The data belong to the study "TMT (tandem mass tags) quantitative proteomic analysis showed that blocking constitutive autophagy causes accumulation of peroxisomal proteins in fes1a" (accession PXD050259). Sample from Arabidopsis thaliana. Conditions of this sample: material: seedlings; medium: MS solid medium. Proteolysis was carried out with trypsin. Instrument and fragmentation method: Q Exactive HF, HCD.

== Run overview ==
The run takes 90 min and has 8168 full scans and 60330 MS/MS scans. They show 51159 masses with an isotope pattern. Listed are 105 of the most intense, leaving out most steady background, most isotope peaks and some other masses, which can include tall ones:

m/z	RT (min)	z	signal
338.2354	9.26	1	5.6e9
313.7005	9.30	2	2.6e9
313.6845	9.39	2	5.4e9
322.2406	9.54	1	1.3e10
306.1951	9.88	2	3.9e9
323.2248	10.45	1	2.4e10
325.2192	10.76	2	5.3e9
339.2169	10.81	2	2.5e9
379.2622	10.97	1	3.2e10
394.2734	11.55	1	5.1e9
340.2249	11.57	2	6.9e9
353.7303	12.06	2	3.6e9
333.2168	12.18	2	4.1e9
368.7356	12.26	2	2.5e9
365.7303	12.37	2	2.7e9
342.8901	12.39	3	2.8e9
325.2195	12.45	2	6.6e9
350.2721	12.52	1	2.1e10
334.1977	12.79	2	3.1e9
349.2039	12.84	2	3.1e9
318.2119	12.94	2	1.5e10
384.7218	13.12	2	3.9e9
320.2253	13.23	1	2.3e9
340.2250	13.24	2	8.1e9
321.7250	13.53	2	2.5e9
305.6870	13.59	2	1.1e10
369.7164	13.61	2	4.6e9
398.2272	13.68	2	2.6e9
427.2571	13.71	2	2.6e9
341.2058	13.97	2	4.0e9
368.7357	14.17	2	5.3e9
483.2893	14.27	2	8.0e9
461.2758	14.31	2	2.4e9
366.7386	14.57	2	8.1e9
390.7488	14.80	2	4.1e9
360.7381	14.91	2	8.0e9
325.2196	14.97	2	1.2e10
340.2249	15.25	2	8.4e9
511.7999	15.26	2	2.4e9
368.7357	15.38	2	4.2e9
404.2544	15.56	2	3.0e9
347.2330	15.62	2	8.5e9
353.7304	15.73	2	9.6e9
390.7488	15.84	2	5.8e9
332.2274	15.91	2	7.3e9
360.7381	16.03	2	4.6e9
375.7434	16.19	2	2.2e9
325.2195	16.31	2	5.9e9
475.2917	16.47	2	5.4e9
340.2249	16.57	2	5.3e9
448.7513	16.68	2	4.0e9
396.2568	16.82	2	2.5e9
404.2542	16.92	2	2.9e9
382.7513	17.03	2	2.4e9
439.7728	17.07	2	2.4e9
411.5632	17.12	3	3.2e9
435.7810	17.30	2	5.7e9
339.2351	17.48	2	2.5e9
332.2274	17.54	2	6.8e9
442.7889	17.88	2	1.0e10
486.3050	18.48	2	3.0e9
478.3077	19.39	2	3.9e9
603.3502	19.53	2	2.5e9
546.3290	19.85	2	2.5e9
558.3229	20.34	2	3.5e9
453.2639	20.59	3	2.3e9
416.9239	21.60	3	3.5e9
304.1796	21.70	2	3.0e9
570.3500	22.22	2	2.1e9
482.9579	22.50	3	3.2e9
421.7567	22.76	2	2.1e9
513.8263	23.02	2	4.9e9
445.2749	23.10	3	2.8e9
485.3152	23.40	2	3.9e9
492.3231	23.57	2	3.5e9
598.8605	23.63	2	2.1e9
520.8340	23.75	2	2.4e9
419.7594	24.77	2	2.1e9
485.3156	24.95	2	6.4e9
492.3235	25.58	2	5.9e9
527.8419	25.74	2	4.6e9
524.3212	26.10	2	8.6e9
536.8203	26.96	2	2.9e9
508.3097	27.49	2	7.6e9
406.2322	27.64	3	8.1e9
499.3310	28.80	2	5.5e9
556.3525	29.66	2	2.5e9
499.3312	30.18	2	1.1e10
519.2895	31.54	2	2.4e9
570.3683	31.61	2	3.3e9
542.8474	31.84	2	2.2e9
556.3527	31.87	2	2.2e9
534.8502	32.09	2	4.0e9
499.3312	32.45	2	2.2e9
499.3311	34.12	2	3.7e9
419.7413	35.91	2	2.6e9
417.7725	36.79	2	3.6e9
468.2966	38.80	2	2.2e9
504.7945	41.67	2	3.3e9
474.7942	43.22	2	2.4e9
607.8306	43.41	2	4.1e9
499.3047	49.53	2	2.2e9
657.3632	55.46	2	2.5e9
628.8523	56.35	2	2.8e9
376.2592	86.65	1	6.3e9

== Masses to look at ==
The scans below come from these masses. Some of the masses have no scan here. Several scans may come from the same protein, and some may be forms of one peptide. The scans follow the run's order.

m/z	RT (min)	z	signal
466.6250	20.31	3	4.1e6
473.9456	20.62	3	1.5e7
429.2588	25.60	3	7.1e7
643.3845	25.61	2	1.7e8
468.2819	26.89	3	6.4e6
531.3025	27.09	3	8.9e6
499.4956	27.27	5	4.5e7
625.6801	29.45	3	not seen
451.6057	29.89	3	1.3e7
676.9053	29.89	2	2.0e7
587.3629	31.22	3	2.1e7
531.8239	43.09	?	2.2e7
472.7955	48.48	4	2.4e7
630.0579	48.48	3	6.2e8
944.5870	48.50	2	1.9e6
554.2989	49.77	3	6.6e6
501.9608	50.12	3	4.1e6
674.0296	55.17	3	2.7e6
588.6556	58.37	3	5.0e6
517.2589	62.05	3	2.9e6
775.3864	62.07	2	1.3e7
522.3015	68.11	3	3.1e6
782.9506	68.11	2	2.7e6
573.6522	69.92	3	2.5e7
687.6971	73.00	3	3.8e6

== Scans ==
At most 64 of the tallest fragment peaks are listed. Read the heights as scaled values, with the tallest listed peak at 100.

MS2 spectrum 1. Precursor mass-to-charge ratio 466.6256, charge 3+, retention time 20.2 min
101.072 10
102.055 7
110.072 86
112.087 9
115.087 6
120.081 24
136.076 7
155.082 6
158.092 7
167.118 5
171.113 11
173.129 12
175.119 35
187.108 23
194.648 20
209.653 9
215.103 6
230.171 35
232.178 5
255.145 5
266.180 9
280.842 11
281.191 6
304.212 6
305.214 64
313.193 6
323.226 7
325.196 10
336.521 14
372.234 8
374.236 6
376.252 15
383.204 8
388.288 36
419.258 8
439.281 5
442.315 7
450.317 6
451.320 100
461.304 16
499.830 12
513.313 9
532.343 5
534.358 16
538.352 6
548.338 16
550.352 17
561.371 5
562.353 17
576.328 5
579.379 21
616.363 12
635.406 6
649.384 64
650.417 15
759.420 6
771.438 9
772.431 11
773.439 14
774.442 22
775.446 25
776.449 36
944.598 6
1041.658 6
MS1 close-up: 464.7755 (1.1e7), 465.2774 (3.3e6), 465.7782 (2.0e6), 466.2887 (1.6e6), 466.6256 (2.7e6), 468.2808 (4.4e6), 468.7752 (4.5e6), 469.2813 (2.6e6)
Likeliest peptide: [TMTpro]-SAVSQVAK[TMTpro]
Estimated probability: 0.90
Alternatives: none
Protein: Phenylalanine ammonia-lyase 4 (PAL4, Q9SS45)
Fragment ions:
101.072,imm. Q
305.214,whole tag
451.320,y1
534.358,a3
562.353,b3
649.384,b4
759.420,b5-H2O

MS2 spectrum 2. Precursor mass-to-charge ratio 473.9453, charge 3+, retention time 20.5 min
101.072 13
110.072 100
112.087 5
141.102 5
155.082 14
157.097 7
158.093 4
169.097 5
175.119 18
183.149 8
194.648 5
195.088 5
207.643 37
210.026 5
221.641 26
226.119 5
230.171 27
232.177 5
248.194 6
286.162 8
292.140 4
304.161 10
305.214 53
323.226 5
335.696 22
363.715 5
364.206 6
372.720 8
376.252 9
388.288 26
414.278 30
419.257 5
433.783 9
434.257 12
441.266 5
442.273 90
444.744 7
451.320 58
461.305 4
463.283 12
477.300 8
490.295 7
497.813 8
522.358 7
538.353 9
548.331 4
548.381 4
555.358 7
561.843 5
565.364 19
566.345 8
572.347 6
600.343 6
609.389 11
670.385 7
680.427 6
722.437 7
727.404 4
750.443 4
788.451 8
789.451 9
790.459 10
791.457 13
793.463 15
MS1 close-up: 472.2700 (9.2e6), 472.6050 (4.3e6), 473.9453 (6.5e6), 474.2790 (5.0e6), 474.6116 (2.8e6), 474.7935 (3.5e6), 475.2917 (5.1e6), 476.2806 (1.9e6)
Likeliest peptide: [TMTpro]-HIDGQNK[TMTpro]
Estimated probability: 0.99
Alternatives: none
Protein: a variant or close relative of Protein kinase domain-containing protein (AN1_LOCUS6378, A0A654EQ67)
Fragment ions:
101.072,imm. Q
110.072,imm. H
221.641,b1++
305.214,whole tag
335.696,b3++
364.206,b4++
414.278,a1
442.273,b1
451.320,y1
555.358,b2
565.364,y2
670.385,b3
727.404,b4
750.443,y4

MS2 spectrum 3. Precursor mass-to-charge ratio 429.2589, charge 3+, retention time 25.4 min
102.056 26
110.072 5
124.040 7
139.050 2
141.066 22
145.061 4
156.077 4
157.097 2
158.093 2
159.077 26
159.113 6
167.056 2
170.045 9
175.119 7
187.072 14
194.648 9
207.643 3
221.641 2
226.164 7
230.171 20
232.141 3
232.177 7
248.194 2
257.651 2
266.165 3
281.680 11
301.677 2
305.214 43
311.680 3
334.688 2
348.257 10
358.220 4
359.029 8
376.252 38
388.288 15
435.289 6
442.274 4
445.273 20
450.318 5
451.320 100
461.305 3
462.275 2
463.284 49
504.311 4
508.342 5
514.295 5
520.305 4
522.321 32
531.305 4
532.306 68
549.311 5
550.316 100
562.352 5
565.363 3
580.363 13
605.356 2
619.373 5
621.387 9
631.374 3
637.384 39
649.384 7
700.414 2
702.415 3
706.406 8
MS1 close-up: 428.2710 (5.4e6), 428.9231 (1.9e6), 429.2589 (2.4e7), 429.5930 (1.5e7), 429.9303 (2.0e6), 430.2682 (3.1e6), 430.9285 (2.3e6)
Likeliest peptide: [TMTpro]-ASSVGEK[TMTpro]
Estimated probability: 0.99
Alternatives: none
Protein: Heat shock 70 kDa protein 4 (HSP70-4, Q9LHA8) (or a close relative)
Fragment ions:
102.056,imm. E
157.097,int(VG)
159.077,int(GE-CO)
187.072,int(GE)
226.164,y1++
281.680,y2-H2O++
305.214,whole tag
348.257,a1
376.252,b1
435.289,a2
445.273,b2-H2O
451.320,y1
463.284,b2
522.321,a3
532.306,b3-H2O
550.316,b3
562.352,y2-H2O
580.363,y2
619.373,y3-H2O
621.387,a4
631.374,b4-H2O
637.384,y3
649.384,b4
706.406,b5

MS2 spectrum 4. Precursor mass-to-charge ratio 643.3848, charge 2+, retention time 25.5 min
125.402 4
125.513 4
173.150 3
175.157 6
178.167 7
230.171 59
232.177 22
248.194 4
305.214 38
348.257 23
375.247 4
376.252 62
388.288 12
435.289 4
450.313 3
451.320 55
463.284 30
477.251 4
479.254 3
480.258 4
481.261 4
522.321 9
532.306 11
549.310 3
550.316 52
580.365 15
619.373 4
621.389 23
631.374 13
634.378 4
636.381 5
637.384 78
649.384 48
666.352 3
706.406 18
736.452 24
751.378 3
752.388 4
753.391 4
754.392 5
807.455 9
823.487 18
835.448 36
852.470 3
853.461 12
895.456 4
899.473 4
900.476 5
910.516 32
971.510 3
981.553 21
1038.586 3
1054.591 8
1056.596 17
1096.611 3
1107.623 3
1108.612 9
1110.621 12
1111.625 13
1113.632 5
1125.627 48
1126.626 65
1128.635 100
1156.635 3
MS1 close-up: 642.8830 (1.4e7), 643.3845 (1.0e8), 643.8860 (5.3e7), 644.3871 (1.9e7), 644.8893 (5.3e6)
The same neutral mass as scan 3, in a different charge state and at about the same time. The peaks in common include scan 3's b1, b2, b3, b4, b5, y1, y2 and y3.
Likeliest peptide: [TMTpro]-ASSVGEK[TMTpro]
Estimated probability: 0.99
Alternatives: none
Protein: Heat shock 70 kDa protein 4 (HSP70-4, Q9LHA8) (or a close relative)
Fragment ions:
305.214,whole tag
348.257,a1
376.252,b1
435.289,a2
451.320,y1
463.284,b2
522.321,a3
532.306,b3-H2O
550.316,b3
580.365,y2
619.373,y3-H2O
621.389,a4
631.374,b4-H2O
634.378,precursor-H2O++
637.384,y3
649.384,b4
706.406,b5
736.452,y4
807.455,a6
823.487,y5
835.448,b6
910.516,y6

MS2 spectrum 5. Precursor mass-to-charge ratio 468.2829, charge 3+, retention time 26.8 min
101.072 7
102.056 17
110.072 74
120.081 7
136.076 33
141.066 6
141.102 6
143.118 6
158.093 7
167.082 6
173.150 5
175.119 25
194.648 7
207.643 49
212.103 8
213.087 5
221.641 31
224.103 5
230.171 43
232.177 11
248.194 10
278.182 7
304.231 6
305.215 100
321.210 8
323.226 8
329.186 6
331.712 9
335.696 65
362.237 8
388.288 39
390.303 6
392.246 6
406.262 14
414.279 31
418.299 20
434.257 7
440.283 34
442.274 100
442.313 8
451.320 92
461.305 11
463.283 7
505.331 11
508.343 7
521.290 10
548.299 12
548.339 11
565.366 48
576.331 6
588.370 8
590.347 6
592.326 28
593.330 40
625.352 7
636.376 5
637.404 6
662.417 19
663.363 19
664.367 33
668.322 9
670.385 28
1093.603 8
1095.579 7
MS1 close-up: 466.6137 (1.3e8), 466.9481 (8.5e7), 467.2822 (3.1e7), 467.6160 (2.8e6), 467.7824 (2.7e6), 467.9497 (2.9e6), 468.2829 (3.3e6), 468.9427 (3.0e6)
Likeliest peptide: [TMTpro]-HIDAPNK[TMTpro]
Estimated probability: 0.99
Alternatives: none
Protein: Protein kinase domain-containing protein (AN1_LOCUS6378, A0A654EQ67)
Fragment ions:
110.072,imm. H
212.103,int(PN)
221.641,b1++
278.182,b2++
305.215,whole tag
331.712,y3++
335.696,b3++
414.279,a1
442.274,b1
451.320,y1
548.339,y2-NH3
565.366,y2
662.417,y3
670.385,b3

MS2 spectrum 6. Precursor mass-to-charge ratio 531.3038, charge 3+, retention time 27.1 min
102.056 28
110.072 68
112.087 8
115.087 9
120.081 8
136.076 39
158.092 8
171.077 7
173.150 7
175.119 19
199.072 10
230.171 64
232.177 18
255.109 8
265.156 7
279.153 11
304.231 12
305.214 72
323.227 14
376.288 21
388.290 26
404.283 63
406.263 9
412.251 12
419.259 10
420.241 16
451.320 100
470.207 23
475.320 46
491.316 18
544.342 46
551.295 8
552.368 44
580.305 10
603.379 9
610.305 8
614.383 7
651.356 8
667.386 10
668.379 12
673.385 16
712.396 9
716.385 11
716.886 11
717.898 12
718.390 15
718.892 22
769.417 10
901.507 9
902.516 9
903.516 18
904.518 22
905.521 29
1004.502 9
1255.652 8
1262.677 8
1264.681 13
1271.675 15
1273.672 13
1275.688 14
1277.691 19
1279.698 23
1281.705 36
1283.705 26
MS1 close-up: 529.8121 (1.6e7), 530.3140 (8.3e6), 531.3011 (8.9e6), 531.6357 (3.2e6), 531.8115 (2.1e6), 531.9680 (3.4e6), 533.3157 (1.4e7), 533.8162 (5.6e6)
Likeliest peptide: [TMTpro]-VSYDRDTK[TMTpro]
Estimated probability: 0.99
Alternatives: none
Protein: DNA-directed RNA polymerases II, IV and V subunit 11 (NRPB11, Q38859)
Fragment ions:
112.087,imm. R-NH3
136.076,imm. Y
305.214,whole tag
376.288,a1
404.283,b1
412.251,y4++
451.320,y1
491.316,b2
551.295,y6++
552.368,y2

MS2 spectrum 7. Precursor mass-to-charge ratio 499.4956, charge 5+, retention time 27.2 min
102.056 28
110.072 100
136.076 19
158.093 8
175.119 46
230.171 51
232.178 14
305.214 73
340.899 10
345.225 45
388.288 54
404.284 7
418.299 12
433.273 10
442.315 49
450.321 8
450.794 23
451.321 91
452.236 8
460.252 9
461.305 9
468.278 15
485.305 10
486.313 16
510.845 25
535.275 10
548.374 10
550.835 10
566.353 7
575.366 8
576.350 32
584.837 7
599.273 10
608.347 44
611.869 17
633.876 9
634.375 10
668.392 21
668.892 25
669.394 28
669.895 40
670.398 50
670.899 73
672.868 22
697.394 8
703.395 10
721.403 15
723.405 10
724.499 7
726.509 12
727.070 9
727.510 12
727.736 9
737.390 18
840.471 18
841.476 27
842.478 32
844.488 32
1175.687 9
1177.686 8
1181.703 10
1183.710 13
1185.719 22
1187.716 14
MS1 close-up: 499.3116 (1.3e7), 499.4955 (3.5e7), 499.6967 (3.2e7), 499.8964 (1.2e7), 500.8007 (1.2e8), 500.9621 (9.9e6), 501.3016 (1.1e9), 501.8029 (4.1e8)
Likeliest peptide: [TMTpro]-YK[TMTpro]AEDEEHK[TMTpro]K[TMTpro]
Estimated probability: 0.99
Alternatives: none
Protein: Heat shock 70 kDa protein 4 (HSP70-4, Q9LHA8)
Fragment ions:
102.056,imm. E
110.072,imm. H
136.076,imm. Y
305.214,whole tag
340.899,y3+++
442.315,y2++
450.794,b2++
451.321,y1
468.278,b1
486.313,b3++
510.845,y3++
550.835,b4++
575.366,y4++
608.347,b5++
672.868,b6++
697.394,y6++
737.390,b7++

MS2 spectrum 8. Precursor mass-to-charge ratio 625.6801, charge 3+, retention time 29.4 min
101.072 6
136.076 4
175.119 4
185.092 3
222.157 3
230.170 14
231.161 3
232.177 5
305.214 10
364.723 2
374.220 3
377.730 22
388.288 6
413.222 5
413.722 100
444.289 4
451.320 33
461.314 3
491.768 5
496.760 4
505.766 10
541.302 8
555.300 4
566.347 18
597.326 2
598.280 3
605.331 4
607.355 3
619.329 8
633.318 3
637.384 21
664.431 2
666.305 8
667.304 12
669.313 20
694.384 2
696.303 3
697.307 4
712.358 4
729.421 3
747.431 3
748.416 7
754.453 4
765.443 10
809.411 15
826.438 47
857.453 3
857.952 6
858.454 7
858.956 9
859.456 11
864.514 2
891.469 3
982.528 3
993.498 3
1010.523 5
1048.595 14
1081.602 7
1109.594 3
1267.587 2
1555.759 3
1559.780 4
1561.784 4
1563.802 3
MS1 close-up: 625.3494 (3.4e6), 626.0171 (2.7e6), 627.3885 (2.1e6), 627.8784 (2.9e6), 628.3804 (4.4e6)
Likeliest peptide: [TMTpro]-RYSDPSVQADK[TMTpro] with an M+1 precursor
Estimated probability: 0.99
Alternatives: none
Protein: Heat shock 70 kDa protein 4 (HSP70-4, Q9LHA8)
Fragment ions:
101.072,imm. Q
136.076,imm. Y
185.092,int(PS)
231.161,b1++
305.214,whole tag
374.220,y4-H2O++
413.722,b4++
451.320,y1
461.314,b1
496.760,b6-H2O++
505.766,b6++
555.300,b7++
566.347,y2
598.280,int(PSVQAD)
607.355,b2-NH3
619.329,b8++
637.384,y3
694.384,b3-NH3
712.358,b10++
747.431,y4-H2O
748.416,y4-NH3
765.443,y4
809.411,b4-NH3
826.438,b4
864.514,y5
982.528,a6
993.498,b6-NH3
1010.523,b6
1048.595,y7
1081.602,a7
1109.594,b7

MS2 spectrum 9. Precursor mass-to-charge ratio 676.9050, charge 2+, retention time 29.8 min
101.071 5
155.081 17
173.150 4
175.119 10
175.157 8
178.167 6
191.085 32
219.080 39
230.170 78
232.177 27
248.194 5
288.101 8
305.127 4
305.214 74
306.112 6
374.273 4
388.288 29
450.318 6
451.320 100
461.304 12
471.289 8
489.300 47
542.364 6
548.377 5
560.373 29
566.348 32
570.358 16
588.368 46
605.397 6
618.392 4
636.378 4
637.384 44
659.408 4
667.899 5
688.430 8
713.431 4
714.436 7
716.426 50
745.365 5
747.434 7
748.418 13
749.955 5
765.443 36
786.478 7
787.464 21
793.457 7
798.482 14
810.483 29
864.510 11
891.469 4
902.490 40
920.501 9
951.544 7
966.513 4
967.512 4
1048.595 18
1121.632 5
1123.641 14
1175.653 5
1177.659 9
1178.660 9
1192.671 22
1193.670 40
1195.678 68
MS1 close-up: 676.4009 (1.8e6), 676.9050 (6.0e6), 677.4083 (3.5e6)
Likeliest peptide: [TMTpro]-PSVQADK[TMTpro]
Estimated probability: 0.99
Alternatives: none
Protein: Heat shock 70 kDa protein 4 (HSP70-4, Q9LHA8)
Fragment ions:
101.071,imm. Q
305.214,whole tag
374.273,a1
451.320,y1
461.304,a2
471.289,b2-H2O
489.300,b2
560.373,a3
566.348,y2
570.358,b3-H2O
588.368,b3
637.384,y3
667.899,precursor-H2O++
688.430,a4
716.426,b4
747.434,y4-H2O
748.418,y4-NH3
765.443,y4
787.464,b5
864.510,y5
902.490,b6
951.544,y6

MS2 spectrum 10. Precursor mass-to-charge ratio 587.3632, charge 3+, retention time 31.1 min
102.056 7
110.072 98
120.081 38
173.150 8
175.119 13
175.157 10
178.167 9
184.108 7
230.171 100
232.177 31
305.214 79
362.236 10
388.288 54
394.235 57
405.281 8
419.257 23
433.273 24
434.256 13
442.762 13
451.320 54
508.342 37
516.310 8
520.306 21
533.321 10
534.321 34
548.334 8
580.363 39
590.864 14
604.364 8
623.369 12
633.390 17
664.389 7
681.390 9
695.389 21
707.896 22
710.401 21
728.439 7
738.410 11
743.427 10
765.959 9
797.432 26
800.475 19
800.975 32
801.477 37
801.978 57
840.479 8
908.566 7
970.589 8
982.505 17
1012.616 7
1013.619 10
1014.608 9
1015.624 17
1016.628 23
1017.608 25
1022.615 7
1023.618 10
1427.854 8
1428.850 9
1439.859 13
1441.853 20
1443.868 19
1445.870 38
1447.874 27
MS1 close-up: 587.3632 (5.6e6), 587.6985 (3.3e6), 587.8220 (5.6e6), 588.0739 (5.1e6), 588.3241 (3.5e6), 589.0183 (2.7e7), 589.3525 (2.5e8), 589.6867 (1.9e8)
Likeliest peptide: [TMTpro]-NTIK[TMTpro]DEK[TMTpro]
Estimated probability: 0.90
Alternatives: none
Protein: Heat shock 70 kDa protein 4 (HSP70-4, Q9LHA8) (or a close relative)
Fragment ions:
102.056,imm. E
305.214,whole tag
419.257,b1
451.320,y1
520.306,b2
580.363,y2
590.864,b5++
633.390,b3
695.389,y3

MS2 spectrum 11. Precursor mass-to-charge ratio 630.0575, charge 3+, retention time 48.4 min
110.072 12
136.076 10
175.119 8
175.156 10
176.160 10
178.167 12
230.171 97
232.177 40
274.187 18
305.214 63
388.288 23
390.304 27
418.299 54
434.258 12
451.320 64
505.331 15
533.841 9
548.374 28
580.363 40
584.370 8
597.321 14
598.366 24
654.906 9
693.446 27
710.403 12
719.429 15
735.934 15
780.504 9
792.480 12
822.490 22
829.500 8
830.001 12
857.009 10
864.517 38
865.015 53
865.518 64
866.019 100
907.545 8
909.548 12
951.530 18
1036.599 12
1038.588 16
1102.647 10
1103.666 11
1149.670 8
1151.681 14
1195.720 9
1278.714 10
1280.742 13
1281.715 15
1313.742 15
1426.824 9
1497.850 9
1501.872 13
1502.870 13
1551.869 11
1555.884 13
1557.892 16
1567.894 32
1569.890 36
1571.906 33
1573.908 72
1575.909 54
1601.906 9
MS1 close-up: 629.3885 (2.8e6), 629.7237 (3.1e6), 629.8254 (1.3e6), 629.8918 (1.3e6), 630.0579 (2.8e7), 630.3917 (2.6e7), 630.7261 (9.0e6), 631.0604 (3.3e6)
Likeliest peptide: [TMTpro]-LSK[TMTpro]EEIEK[TMTpro]
Estimated probability: 0.99
Alternatives: none
Protein: Heat shock 70 kDa protein 4 (HSP70-4, Q9LHA8) (or a close relative)
Fragment ions:
305.214,whole tag
390.304,a1
418.299,b1
451.320,y1
505.331,b2
533.841,b4++
580.363,y2
598.366,b5++
654.906,b6++
693.446,y3
719.429,b7++
735.934,y7++
822.490,y4
951.530,y5
1195.720,b5

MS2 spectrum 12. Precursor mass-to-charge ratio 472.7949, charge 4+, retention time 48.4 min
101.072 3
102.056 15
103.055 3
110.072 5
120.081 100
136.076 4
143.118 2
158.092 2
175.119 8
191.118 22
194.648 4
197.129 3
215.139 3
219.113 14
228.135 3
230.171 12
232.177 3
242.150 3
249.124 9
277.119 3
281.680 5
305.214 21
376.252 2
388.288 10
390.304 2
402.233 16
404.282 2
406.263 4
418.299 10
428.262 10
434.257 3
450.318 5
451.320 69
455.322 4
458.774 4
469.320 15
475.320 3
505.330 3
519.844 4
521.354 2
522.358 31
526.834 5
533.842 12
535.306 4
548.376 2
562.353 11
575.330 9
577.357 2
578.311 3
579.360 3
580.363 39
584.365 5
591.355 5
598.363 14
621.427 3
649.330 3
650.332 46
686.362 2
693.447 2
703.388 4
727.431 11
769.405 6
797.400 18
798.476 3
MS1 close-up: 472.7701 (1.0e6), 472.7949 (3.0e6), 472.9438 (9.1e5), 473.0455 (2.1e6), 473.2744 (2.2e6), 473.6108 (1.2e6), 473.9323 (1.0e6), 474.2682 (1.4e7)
The same neutral mass as scan 11, at another charge and at about the same time. Recurring here: scan 11's b1, b2, b4++, b5++, y1, y2 and y3.
Likeliest peptide: [TMTpro]-LSK[TMTpro]EEIEK[TMTpro]
Estimated probability: 0.99
Alternatives: none
Protein: Heat shock 70 kDa protein 4 (HSP70-4, Q9LHA8) (or a close relative)
Fragment ions:
102.056,imm. E
281.680,y2-H2O++
305.214,whole tag
390.304,a1
418.299,b1
451.320,y1
469.320,b3++
505.330,b2
533.842,b4++
562.353,y2-H2O
580.363,y2
598.363,b5++
693.447,y3
727.431,y7-NH3++

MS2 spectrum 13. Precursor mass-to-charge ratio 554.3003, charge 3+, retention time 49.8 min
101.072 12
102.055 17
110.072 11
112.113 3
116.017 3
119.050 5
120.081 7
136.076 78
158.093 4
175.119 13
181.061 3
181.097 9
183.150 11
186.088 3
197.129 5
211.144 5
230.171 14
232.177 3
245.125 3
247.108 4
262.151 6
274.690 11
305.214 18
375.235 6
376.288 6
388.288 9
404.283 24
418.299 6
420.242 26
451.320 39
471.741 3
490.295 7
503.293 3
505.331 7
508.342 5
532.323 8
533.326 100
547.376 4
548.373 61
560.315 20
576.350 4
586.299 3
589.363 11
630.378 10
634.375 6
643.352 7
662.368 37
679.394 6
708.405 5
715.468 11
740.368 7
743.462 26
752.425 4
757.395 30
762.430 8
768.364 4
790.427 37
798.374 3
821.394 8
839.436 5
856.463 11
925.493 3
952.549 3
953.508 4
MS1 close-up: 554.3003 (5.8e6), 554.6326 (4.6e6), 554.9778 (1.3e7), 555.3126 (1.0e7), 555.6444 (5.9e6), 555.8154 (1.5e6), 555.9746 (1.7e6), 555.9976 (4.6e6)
Likeliest peptide: [TMTpro]-DLEQYC[Carbamidomethyl]PK[TMTpro]
Estimated probability: 0.99
Alternatives: none
Protein: Cinnamyl alcohol dehydrogenase 5 (CAD5, O49482)
Fragment ions:
101.072,imm. Q
102.055,imm. E
136.076,imm. Y
274.690,y2++
305.214,whole tag
420.242,b1
451.320,y1
505.331,a2
533.326,b2
548.373,y2
634.375,a3
662.368,b3
708.405,y3
762.430,a4
790.427,b4
Probably co-isolated: [TMTpro]-VEPLVNM[Oxidation]GQISR [z=3] - y1 175.119, y2 262.151, y3 375.235, y4 503.293, y5 560.315, b3 630.378, b4 743.462, y7 821.394

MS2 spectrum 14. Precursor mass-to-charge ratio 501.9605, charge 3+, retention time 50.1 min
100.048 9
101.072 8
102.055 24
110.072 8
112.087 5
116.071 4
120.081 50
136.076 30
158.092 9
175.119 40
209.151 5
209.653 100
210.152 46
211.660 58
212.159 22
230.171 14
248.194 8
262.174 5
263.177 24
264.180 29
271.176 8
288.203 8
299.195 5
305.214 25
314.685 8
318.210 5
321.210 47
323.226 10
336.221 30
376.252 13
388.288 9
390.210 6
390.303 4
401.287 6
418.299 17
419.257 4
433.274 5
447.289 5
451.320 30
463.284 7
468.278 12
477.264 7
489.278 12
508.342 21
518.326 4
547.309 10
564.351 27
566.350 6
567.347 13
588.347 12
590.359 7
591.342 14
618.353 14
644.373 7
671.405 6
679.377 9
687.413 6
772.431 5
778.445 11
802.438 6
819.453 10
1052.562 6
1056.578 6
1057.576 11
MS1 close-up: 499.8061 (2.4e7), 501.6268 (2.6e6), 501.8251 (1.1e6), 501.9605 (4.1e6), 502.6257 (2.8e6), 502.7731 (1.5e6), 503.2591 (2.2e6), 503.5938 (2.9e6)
Likeliest peptide: [TMTpro]-QGGALQNELIR with an M+1 precursor
Estimated probability: 0.90
Alternatives: none
Protein: Phenylalanine ammonia-lyase 4 (PAL4, Q9SS45)
Fragment ions:
101.072,imm. Q
102.055,imm. E
112.087,imm. R-NH3
158.092,y1-NH3
175.119,y1
271.176,y2-NH3
288.203,y2
305.214,whole tag
401.287,y3
433.274,b1
590.359,a4
618.353,b4
644.373,y5
772.431,y6

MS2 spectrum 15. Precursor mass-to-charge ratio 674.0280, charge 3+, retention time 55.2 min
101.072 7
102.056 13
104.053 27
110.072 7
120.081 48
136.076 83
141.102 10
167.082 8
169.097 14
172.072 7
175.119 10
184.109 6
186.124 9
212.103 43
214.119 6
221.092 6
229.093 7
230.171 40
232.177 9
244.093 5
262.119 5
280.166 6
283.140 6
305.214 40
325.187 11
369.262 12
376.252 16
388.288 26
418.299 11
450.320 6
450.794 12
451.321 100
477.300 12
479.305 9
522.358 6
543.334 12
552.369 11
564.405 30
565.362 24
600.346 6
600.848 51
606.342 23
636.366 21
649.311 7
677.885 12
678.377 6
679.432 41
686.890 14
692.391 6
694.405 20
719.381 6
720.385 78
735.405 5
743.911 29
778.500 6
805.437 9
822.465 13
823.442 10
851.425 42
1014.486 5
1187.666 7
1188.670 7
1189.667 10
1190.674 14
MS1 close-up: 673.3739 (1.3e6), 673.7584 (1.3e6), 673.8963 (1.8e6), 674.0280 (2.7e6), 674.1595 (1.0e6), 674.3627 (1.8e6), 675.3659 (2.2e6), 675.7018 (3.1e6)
Likeliest peptide: [TMTpro]-ATENMYGGNVDLK[TMTpro]
Estimated probability: 0.99
Alternatives: none
Protein: Glutathione hydrolase 1 (GGT1, Q8VYW6)
Fragment ions:
102.056,imm. E
104.053,imm. M
136.076,imm. Y
229.093,int(GGN)
305.214,whole tag
376.252,b1
451.321,y1
477.300,b2
564.405,y2
606.342,b3
679.432,y3
692.391,a4
720.385,b4
778.500,y4
851.425,b5
1014.486,b6

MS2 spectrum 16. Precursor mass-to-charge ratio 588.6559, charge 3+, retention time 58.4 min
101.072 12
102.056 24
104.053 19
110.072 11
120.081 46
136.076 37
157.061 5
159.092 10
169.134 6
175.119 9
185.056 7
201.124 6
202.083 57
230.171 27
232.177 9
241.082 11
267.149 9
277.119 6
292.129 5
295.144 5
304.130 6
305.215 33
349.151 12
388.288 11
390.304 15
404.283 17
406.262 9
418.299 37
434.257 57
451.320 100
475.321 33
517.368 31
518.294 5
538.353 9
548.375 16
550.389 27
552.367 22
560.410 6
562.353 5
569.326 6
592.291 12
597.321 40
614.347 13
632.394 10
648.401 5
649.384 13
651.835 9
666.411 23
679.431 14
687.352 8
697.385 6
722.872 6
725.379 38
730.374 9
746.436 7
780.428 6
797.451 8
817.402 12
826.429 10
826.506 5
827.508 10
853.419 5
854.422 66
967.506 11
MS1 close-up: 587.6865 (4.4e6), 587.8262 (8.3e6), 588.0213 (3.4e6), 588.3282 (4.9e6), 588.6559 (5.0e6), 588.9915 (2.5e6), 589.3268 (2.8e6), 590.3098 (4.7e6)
Likeliest peptide: [TMTpro]-EYQELMNTK[TMTpro]
Estimated probability: 0.99
Alternatives: none
Protein: Keratin, type II cytoskeletal 5 (KRT5, P13647, Homo sapiens) (or a close relative), a common contaminant
Fragment ions:
101.072,imm. Q
102.056,imm. E
104.053,imm. M
136.076,imm. Y
292.129,int(YQ)
305.215,whole tag
406.262,a1
434.257,b1
451.320,y1
552.367,y2
569.326,a2
597.321,b2
648.401,y3-H2O
649.384,y3-NH3
666.411,y3
697.385,a3
725.379,b3
780.428,y4-NH3
797.451,y4
826.429,a4
854.422,b4
967.506,b5

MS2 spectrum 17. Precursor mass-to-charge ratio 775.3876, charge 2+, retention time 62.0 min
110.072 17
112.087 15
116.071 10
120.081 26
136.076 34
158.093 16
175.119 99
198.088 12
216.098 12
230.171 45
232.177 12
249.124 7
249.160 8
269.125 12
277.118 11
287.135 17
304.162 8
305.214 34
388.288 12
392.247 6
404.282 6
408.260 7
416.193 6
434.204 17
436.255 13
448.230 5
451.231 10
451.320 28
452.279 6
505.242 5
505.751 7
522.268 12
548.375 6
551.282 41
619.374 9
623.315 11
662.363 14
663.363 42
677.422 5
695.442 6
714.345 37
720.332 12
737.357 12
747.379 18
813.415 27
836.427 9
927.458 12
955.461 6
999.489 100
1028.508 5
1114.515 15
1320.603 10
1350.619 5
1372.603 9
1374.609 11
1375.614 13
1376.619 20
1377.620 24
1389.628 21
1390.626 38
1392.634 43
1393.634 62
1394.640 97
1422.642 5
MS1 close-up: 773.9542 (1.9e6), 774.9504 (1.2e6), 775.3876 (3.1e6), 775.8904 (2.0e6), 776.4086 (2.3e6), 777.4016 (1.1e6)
Likeliest peptide: [TMTpro]-MDYVNTAFER
Estimated probability: 0.99
Alternatives: none
Protein: Cinnamyl alcohol dehydrogenase 5 (CAD5, O49482)
Fragment ions:
112.087,imm. R-NH3
120.081,imm. F
136.076,imm. Y
158.093,y1-NH3
175.119,y1
198.088,int(NT-H2O)
216.098,int(NT)
249.124,int(FE-CO)
277.118,int(FE)
287.135,y2-NH3
304.162,y2
305.214,whole tag
408.260,a1
434.204,y3-NH3
436.255,b1
451.231,y3
505.242,y4-NH3
522.268,y4
551.282,b2
623.315,y5
714.345,b3
720.332,y6-NH3
737.357,y6
813.415,b4
836.427,y7
927.458,b5
999.489,y8
1028.508,b6
1114.515,y9

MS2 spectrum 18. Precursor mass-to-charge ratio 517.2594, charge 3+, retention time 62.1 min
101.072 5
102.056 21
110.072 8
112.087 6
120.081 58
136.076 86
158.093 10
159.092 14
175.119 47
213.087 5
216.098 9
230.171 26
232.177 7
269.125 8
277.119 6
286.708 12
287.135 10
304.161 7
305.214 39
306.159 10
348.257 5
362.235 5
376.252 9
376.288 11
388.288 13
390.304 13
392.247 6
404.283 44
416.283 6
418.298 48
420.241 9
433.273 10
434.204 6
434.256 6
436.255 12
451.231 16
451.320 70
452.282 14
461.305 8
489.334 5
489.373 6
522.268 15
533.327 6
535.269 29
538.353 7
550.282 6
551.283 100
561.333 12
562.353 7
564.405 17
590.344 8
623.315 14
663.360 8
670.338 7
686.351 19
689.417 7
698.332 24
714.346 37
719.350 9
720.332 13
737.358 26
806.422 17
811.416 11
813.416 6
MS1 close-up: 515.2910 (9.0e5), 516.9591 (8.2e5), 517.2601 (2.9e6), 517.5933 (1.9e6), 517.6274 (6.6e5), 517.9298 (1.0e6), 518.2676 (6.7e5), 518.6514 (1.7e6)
The same neutral mass as scan 17, in a different charge state and at about the same time. The peaks in common include that scan's b3, b4, y1, y2, y3, y4, y5 and y6.
Likeliest peptide: [TMTpro]-MDYVNTAFER
Estimated probability: 0.99
Alternatives: none
Protein: Cinnamyl alcohol dehydrogenase 5 (CAD5, O49482)
Fragment ions:
102.056,imm. E
112.087,imm. R-NH3
120.081,imm. F
136.076,imm. Y
158.093,y1-NH3
175.119,y1
216.098,int(NT)
277.119,int(FE)
287.135,y2-NH3
304.161,y2
305.214,whole tag
434.204,y3-NH3
436.255,b1
451.231,y3
522.268,y4
551.283,b2
623.315,y5
686.351,a3
714.346,b3
719.350,y6-H2O
720.332,y6-NH3
737.358,y6
813.416,b4

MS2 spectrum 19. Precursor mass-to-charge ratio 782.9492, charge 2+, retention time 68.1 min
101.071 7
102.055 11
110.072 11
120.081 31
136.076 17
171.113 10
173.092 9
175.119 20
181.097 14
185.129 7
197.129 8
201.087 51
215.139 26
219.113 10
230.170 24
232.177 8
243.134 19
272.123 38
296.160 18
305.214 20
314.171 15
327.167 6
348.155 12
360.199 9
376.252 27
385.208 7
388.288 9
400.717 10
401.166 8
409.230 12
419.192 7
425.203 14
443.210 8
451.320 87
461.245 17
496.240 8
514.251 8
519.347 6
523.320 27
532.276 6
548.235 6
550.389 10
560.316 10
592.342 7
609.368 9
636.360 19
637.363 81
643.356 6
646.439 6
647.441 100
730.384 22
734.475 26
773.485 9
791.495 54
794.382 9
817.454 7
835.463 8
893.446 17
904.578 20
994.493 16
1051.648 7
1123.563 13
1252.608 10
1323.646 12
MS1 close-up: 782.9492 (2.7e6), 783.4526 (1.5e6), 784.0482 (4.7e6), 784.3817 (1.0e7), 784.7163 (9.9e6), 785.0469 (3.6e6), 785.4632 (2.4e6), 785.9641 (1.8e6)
Likeliest peptide: EIAEAFLGSPVK[TMTpro]
Estimated probability: 0.99
Alternatives: none
Protein: Heat shock 70 kDa protein 4 (HSP70-4, Q9LHA8)
Fragment ions:
102.055,a1
120.081,imm. F
171.113,int(LG)
173.092,int(AE-CO)
185.129,int(IA)
197.129,int(PV)
201.087,int(AE)
215.139,a2
219.113,int(AF)
243.134,b2
272.123,int(AEA)
296.160,b3-H2O
305.214,whole tag
314.171,b3
348.155,int(EAF)
385.208,int(IAEA)
419.192,int(AEAF)
425.203,b4-H2O
443.210,b4
451.320,y1
496.240,b5-H2O
514.251,b5
550.389,y2
647.441,y3
734.475,y4
773.485,y5-H2O
791.495,y5
904.578,y6
1051.648,y7

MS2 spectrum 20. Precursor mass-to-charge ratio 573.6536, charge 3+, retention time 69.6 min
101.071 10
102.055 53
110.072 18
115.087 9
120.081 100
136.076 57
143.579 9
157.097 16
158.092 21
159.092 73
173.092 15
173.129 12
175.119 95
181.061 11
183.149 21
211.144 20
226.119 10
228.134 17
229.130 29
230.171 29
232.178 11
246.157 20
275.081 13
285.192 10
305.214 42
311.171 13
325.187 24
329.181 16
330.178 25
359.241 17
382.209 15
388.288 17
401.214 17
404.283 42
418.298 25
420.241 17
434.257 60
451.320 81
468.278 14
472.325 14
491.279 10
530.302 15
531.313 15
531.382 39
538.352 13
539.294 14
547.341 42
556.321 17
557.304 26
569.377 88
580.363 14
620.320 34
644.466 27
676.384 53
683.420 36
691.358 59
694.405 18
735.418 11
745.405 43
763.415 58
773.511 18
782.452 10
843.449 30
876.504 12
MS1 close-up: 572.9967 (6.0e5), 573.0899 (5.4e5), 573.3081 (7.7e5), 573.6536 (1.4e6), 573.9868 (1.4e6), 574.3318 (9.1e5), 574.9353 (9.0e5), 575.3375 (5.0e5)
Likeliest peptide: [TMTpro]-ELESLC[Carbamidomethyl]NPIIAR
Estimated probability: 0.99
Alternatives: none
Protein: Heat shock 70 kDa protein 4 (HSP70-4, Q9LHA8)
Fragment ions:
102.055,imm. E
158.092,y1-NH3
175.119,y1
229.130,y2-NH3
246.157,y2
285.192,y5++
305.214,whole tag
325.187,int(NPI)
359.241,y3
434.257,b1
472.325,y4
547.341,b2
569.377,y5
676.384,b3
683.420,y6
735.418,a4
745.405,b4-H2O
763.415,b4
843.449,y7
876.504,b5

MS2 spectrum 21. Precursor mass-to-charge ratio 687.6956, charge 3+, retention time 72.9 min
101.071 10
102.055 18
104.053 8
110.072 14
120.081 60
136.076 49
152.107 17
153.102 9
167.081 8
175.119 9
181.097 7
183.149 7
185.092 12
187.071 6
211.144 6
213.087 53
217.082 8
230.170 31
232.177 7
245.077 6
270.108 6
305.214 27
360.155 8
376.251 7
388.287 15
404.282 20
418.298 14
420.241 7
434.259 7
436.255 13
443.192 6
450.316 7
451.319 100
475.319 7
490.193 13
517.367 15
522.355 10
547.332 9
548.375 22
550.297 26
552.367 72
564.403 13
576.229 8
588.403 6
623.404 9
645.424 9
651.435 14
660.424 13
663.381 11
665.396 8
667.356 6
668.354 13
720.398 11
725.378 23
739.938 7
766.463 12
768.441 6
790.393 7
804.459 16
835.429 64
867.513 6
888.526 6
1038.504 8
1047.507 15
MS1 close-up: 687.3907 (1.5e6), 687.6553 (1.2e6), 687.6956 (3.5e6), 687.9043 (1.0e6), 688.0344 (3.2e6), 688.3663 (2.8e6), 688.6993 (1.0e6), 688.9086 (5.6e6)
Likeliest peptide: [TMTpro]-MNLGDPDFTDVTK[TMTpro]
Estimated probability: 0.90
Alternatives: none
Protein: Glutathione hydrolase 1 (GGT1, Q8VYW6)
Fragment ions:
104.053,imm. M
120.081,imm. F
185.092,int(DP-CO)
213.087,int(DP)
217.082,int(TD)
270.108,int(GDP)
305.214,whole tag
360.155,int(PDF)
434.259,y5++
436.255,b1
451.319,y1
550.297,b2
552.367,y2
576.229,int(PDFTD)
651.435,y3
663.381,b3
720.398,b4
766.463,y4
835.429,b5
867.513,y5
1047.507,b7

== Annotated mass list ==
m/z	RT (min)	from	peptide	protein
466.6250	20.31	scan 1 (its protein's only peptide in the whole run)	[TMTpro]-SAVSQVAK[TMTpro]	PAL4 (rests on one peptide)
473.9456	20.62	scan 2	[TMTpro]-HIDGQNK[TMTpro]	a variant or close relative of Protein kinase domain-containing protein (A0A654EQ67)
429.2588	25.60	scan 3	[TMTpro]-ASSVGEK[TMTpro]	HSP70-4 (or a close relative)
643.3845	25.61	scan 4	[TMTpro]-ASSVGEK[TMTpro]	HSP70-4 (or a close relative)
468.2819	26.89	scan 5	[TMTpro]-HIDAPNK[TMTpro]	Protein kinase domain-containing protein (A0A654EQ67)
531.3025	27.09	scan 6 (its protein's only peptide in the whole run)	[TMTpro]-VSYDRDTK[TMTpro]	NRPB11 (rests on one peptide)
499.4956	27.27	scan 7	[TMTpro]-YK[TMTpro]AEDEEHK[TMTpro]K[TMTpro]	HSP70-4
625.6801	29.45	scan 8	[TMTpro]-RYSDPSVQADK[TMTpro] with an M+1 precursor	HSP70-4
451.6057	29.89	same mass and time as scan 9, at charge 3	[TMTpro]-PSVQADK[TMTpro]	HSP70-4
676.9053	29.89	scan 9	[TMTpro]-PSVQADK[TMTpro]	HSP70-4
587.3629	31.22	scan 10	[TMTpro]-NTIK[TMTpro]DEK[TMTpro]	HSP70-4 (or a close relative)
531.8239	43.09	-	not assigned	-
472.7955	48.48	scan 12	[TMTpro]-LSK[TMTpro]EEIEK[TMTpro]	HSP70-4 (or a close relative)
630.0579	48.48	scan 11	[TMTpro]-LSK[TMTpro]EEIEK[TMTpro]	HSP70-4 (or a close relative)
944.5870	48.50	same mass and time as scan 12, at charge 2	[TMTpro]-LSK[TMTpro]EEIEK[TMTpro]	HSP70-4 (or a close relative)
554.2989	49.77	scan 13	[TMTpro]-DLEQYC[Carbamidomethyl]PK[TMTpro]	CAD5
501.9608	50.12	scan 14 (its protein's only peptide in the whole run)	[TMTpro]-QGGALQNELIR with an M+1 precursor	PAL4 (rests on one peptide)
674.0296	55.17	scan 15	[TMTpro]-ATENMYGGNVDLK[TMTpro]	GGT1
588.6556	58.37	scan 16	[TMTpro]-EYQELMNTK[TMTpro]	KRT5 of Homo sapiens (or a close relative), a contaminant
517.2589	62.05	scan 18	[TMTpro]-MDYVNTAFER	CAD5
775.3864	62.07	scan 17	[TMTpro]-MDYVNTAFER	CAD5
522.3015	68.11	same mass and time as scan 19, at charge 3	EIAEAFLGSPVK[TMTpro]	HSP70-4
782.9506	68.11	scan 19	EIAEAFLGSPVK[TMTpro]	HSP70-4
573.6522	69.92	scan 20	[TMTpro]-ELESLC[Carbamidomethyl]NPIIAR	HSP70-4
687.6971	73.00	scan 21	[TMTpro]-MNLGDPDFTDVTK[TMTpro]	GGT1

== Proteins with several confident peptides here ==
- Scans 1 and 14: 2 peptides of Phenylalanine ammonia-lyase 4 (PAL4, Q9SS45). These scans cover residues 115-125 and 529-536 of its 707 residues.
- Scans 2 and 5: 2 peptides of Protein kinase domain-containing protein (AN1_LOCUS6378, A0A654EQ67) or of its close relatives.
- Scans 3, 4, 7, 8, 9, 10, 11, 12, 19 and 20: 8 peptides of Heat shock 70 kDa protein 4 (HSP70-4, Q9LHA8). These scans cover residues 80-90, 133-144, 193-199, 516-523, 531-540, 557-563 and 604-615 of its 650 residues. 3 of the peptides could also come from a close relative.
- Scans 13, 17 and 18: 2 peptides of Cinnamyl alcohol dehydrogenase 5 (CAD5, O49482). These scans cover residues 109-116 and 327-336 of its 357 residues.
- Scans 15 and 21: 2 peptides of Glutathione hydrolase 1 (GGT1, Q8VYW6). These scans cover residues 106-118 and 315-327 of its 572 residues.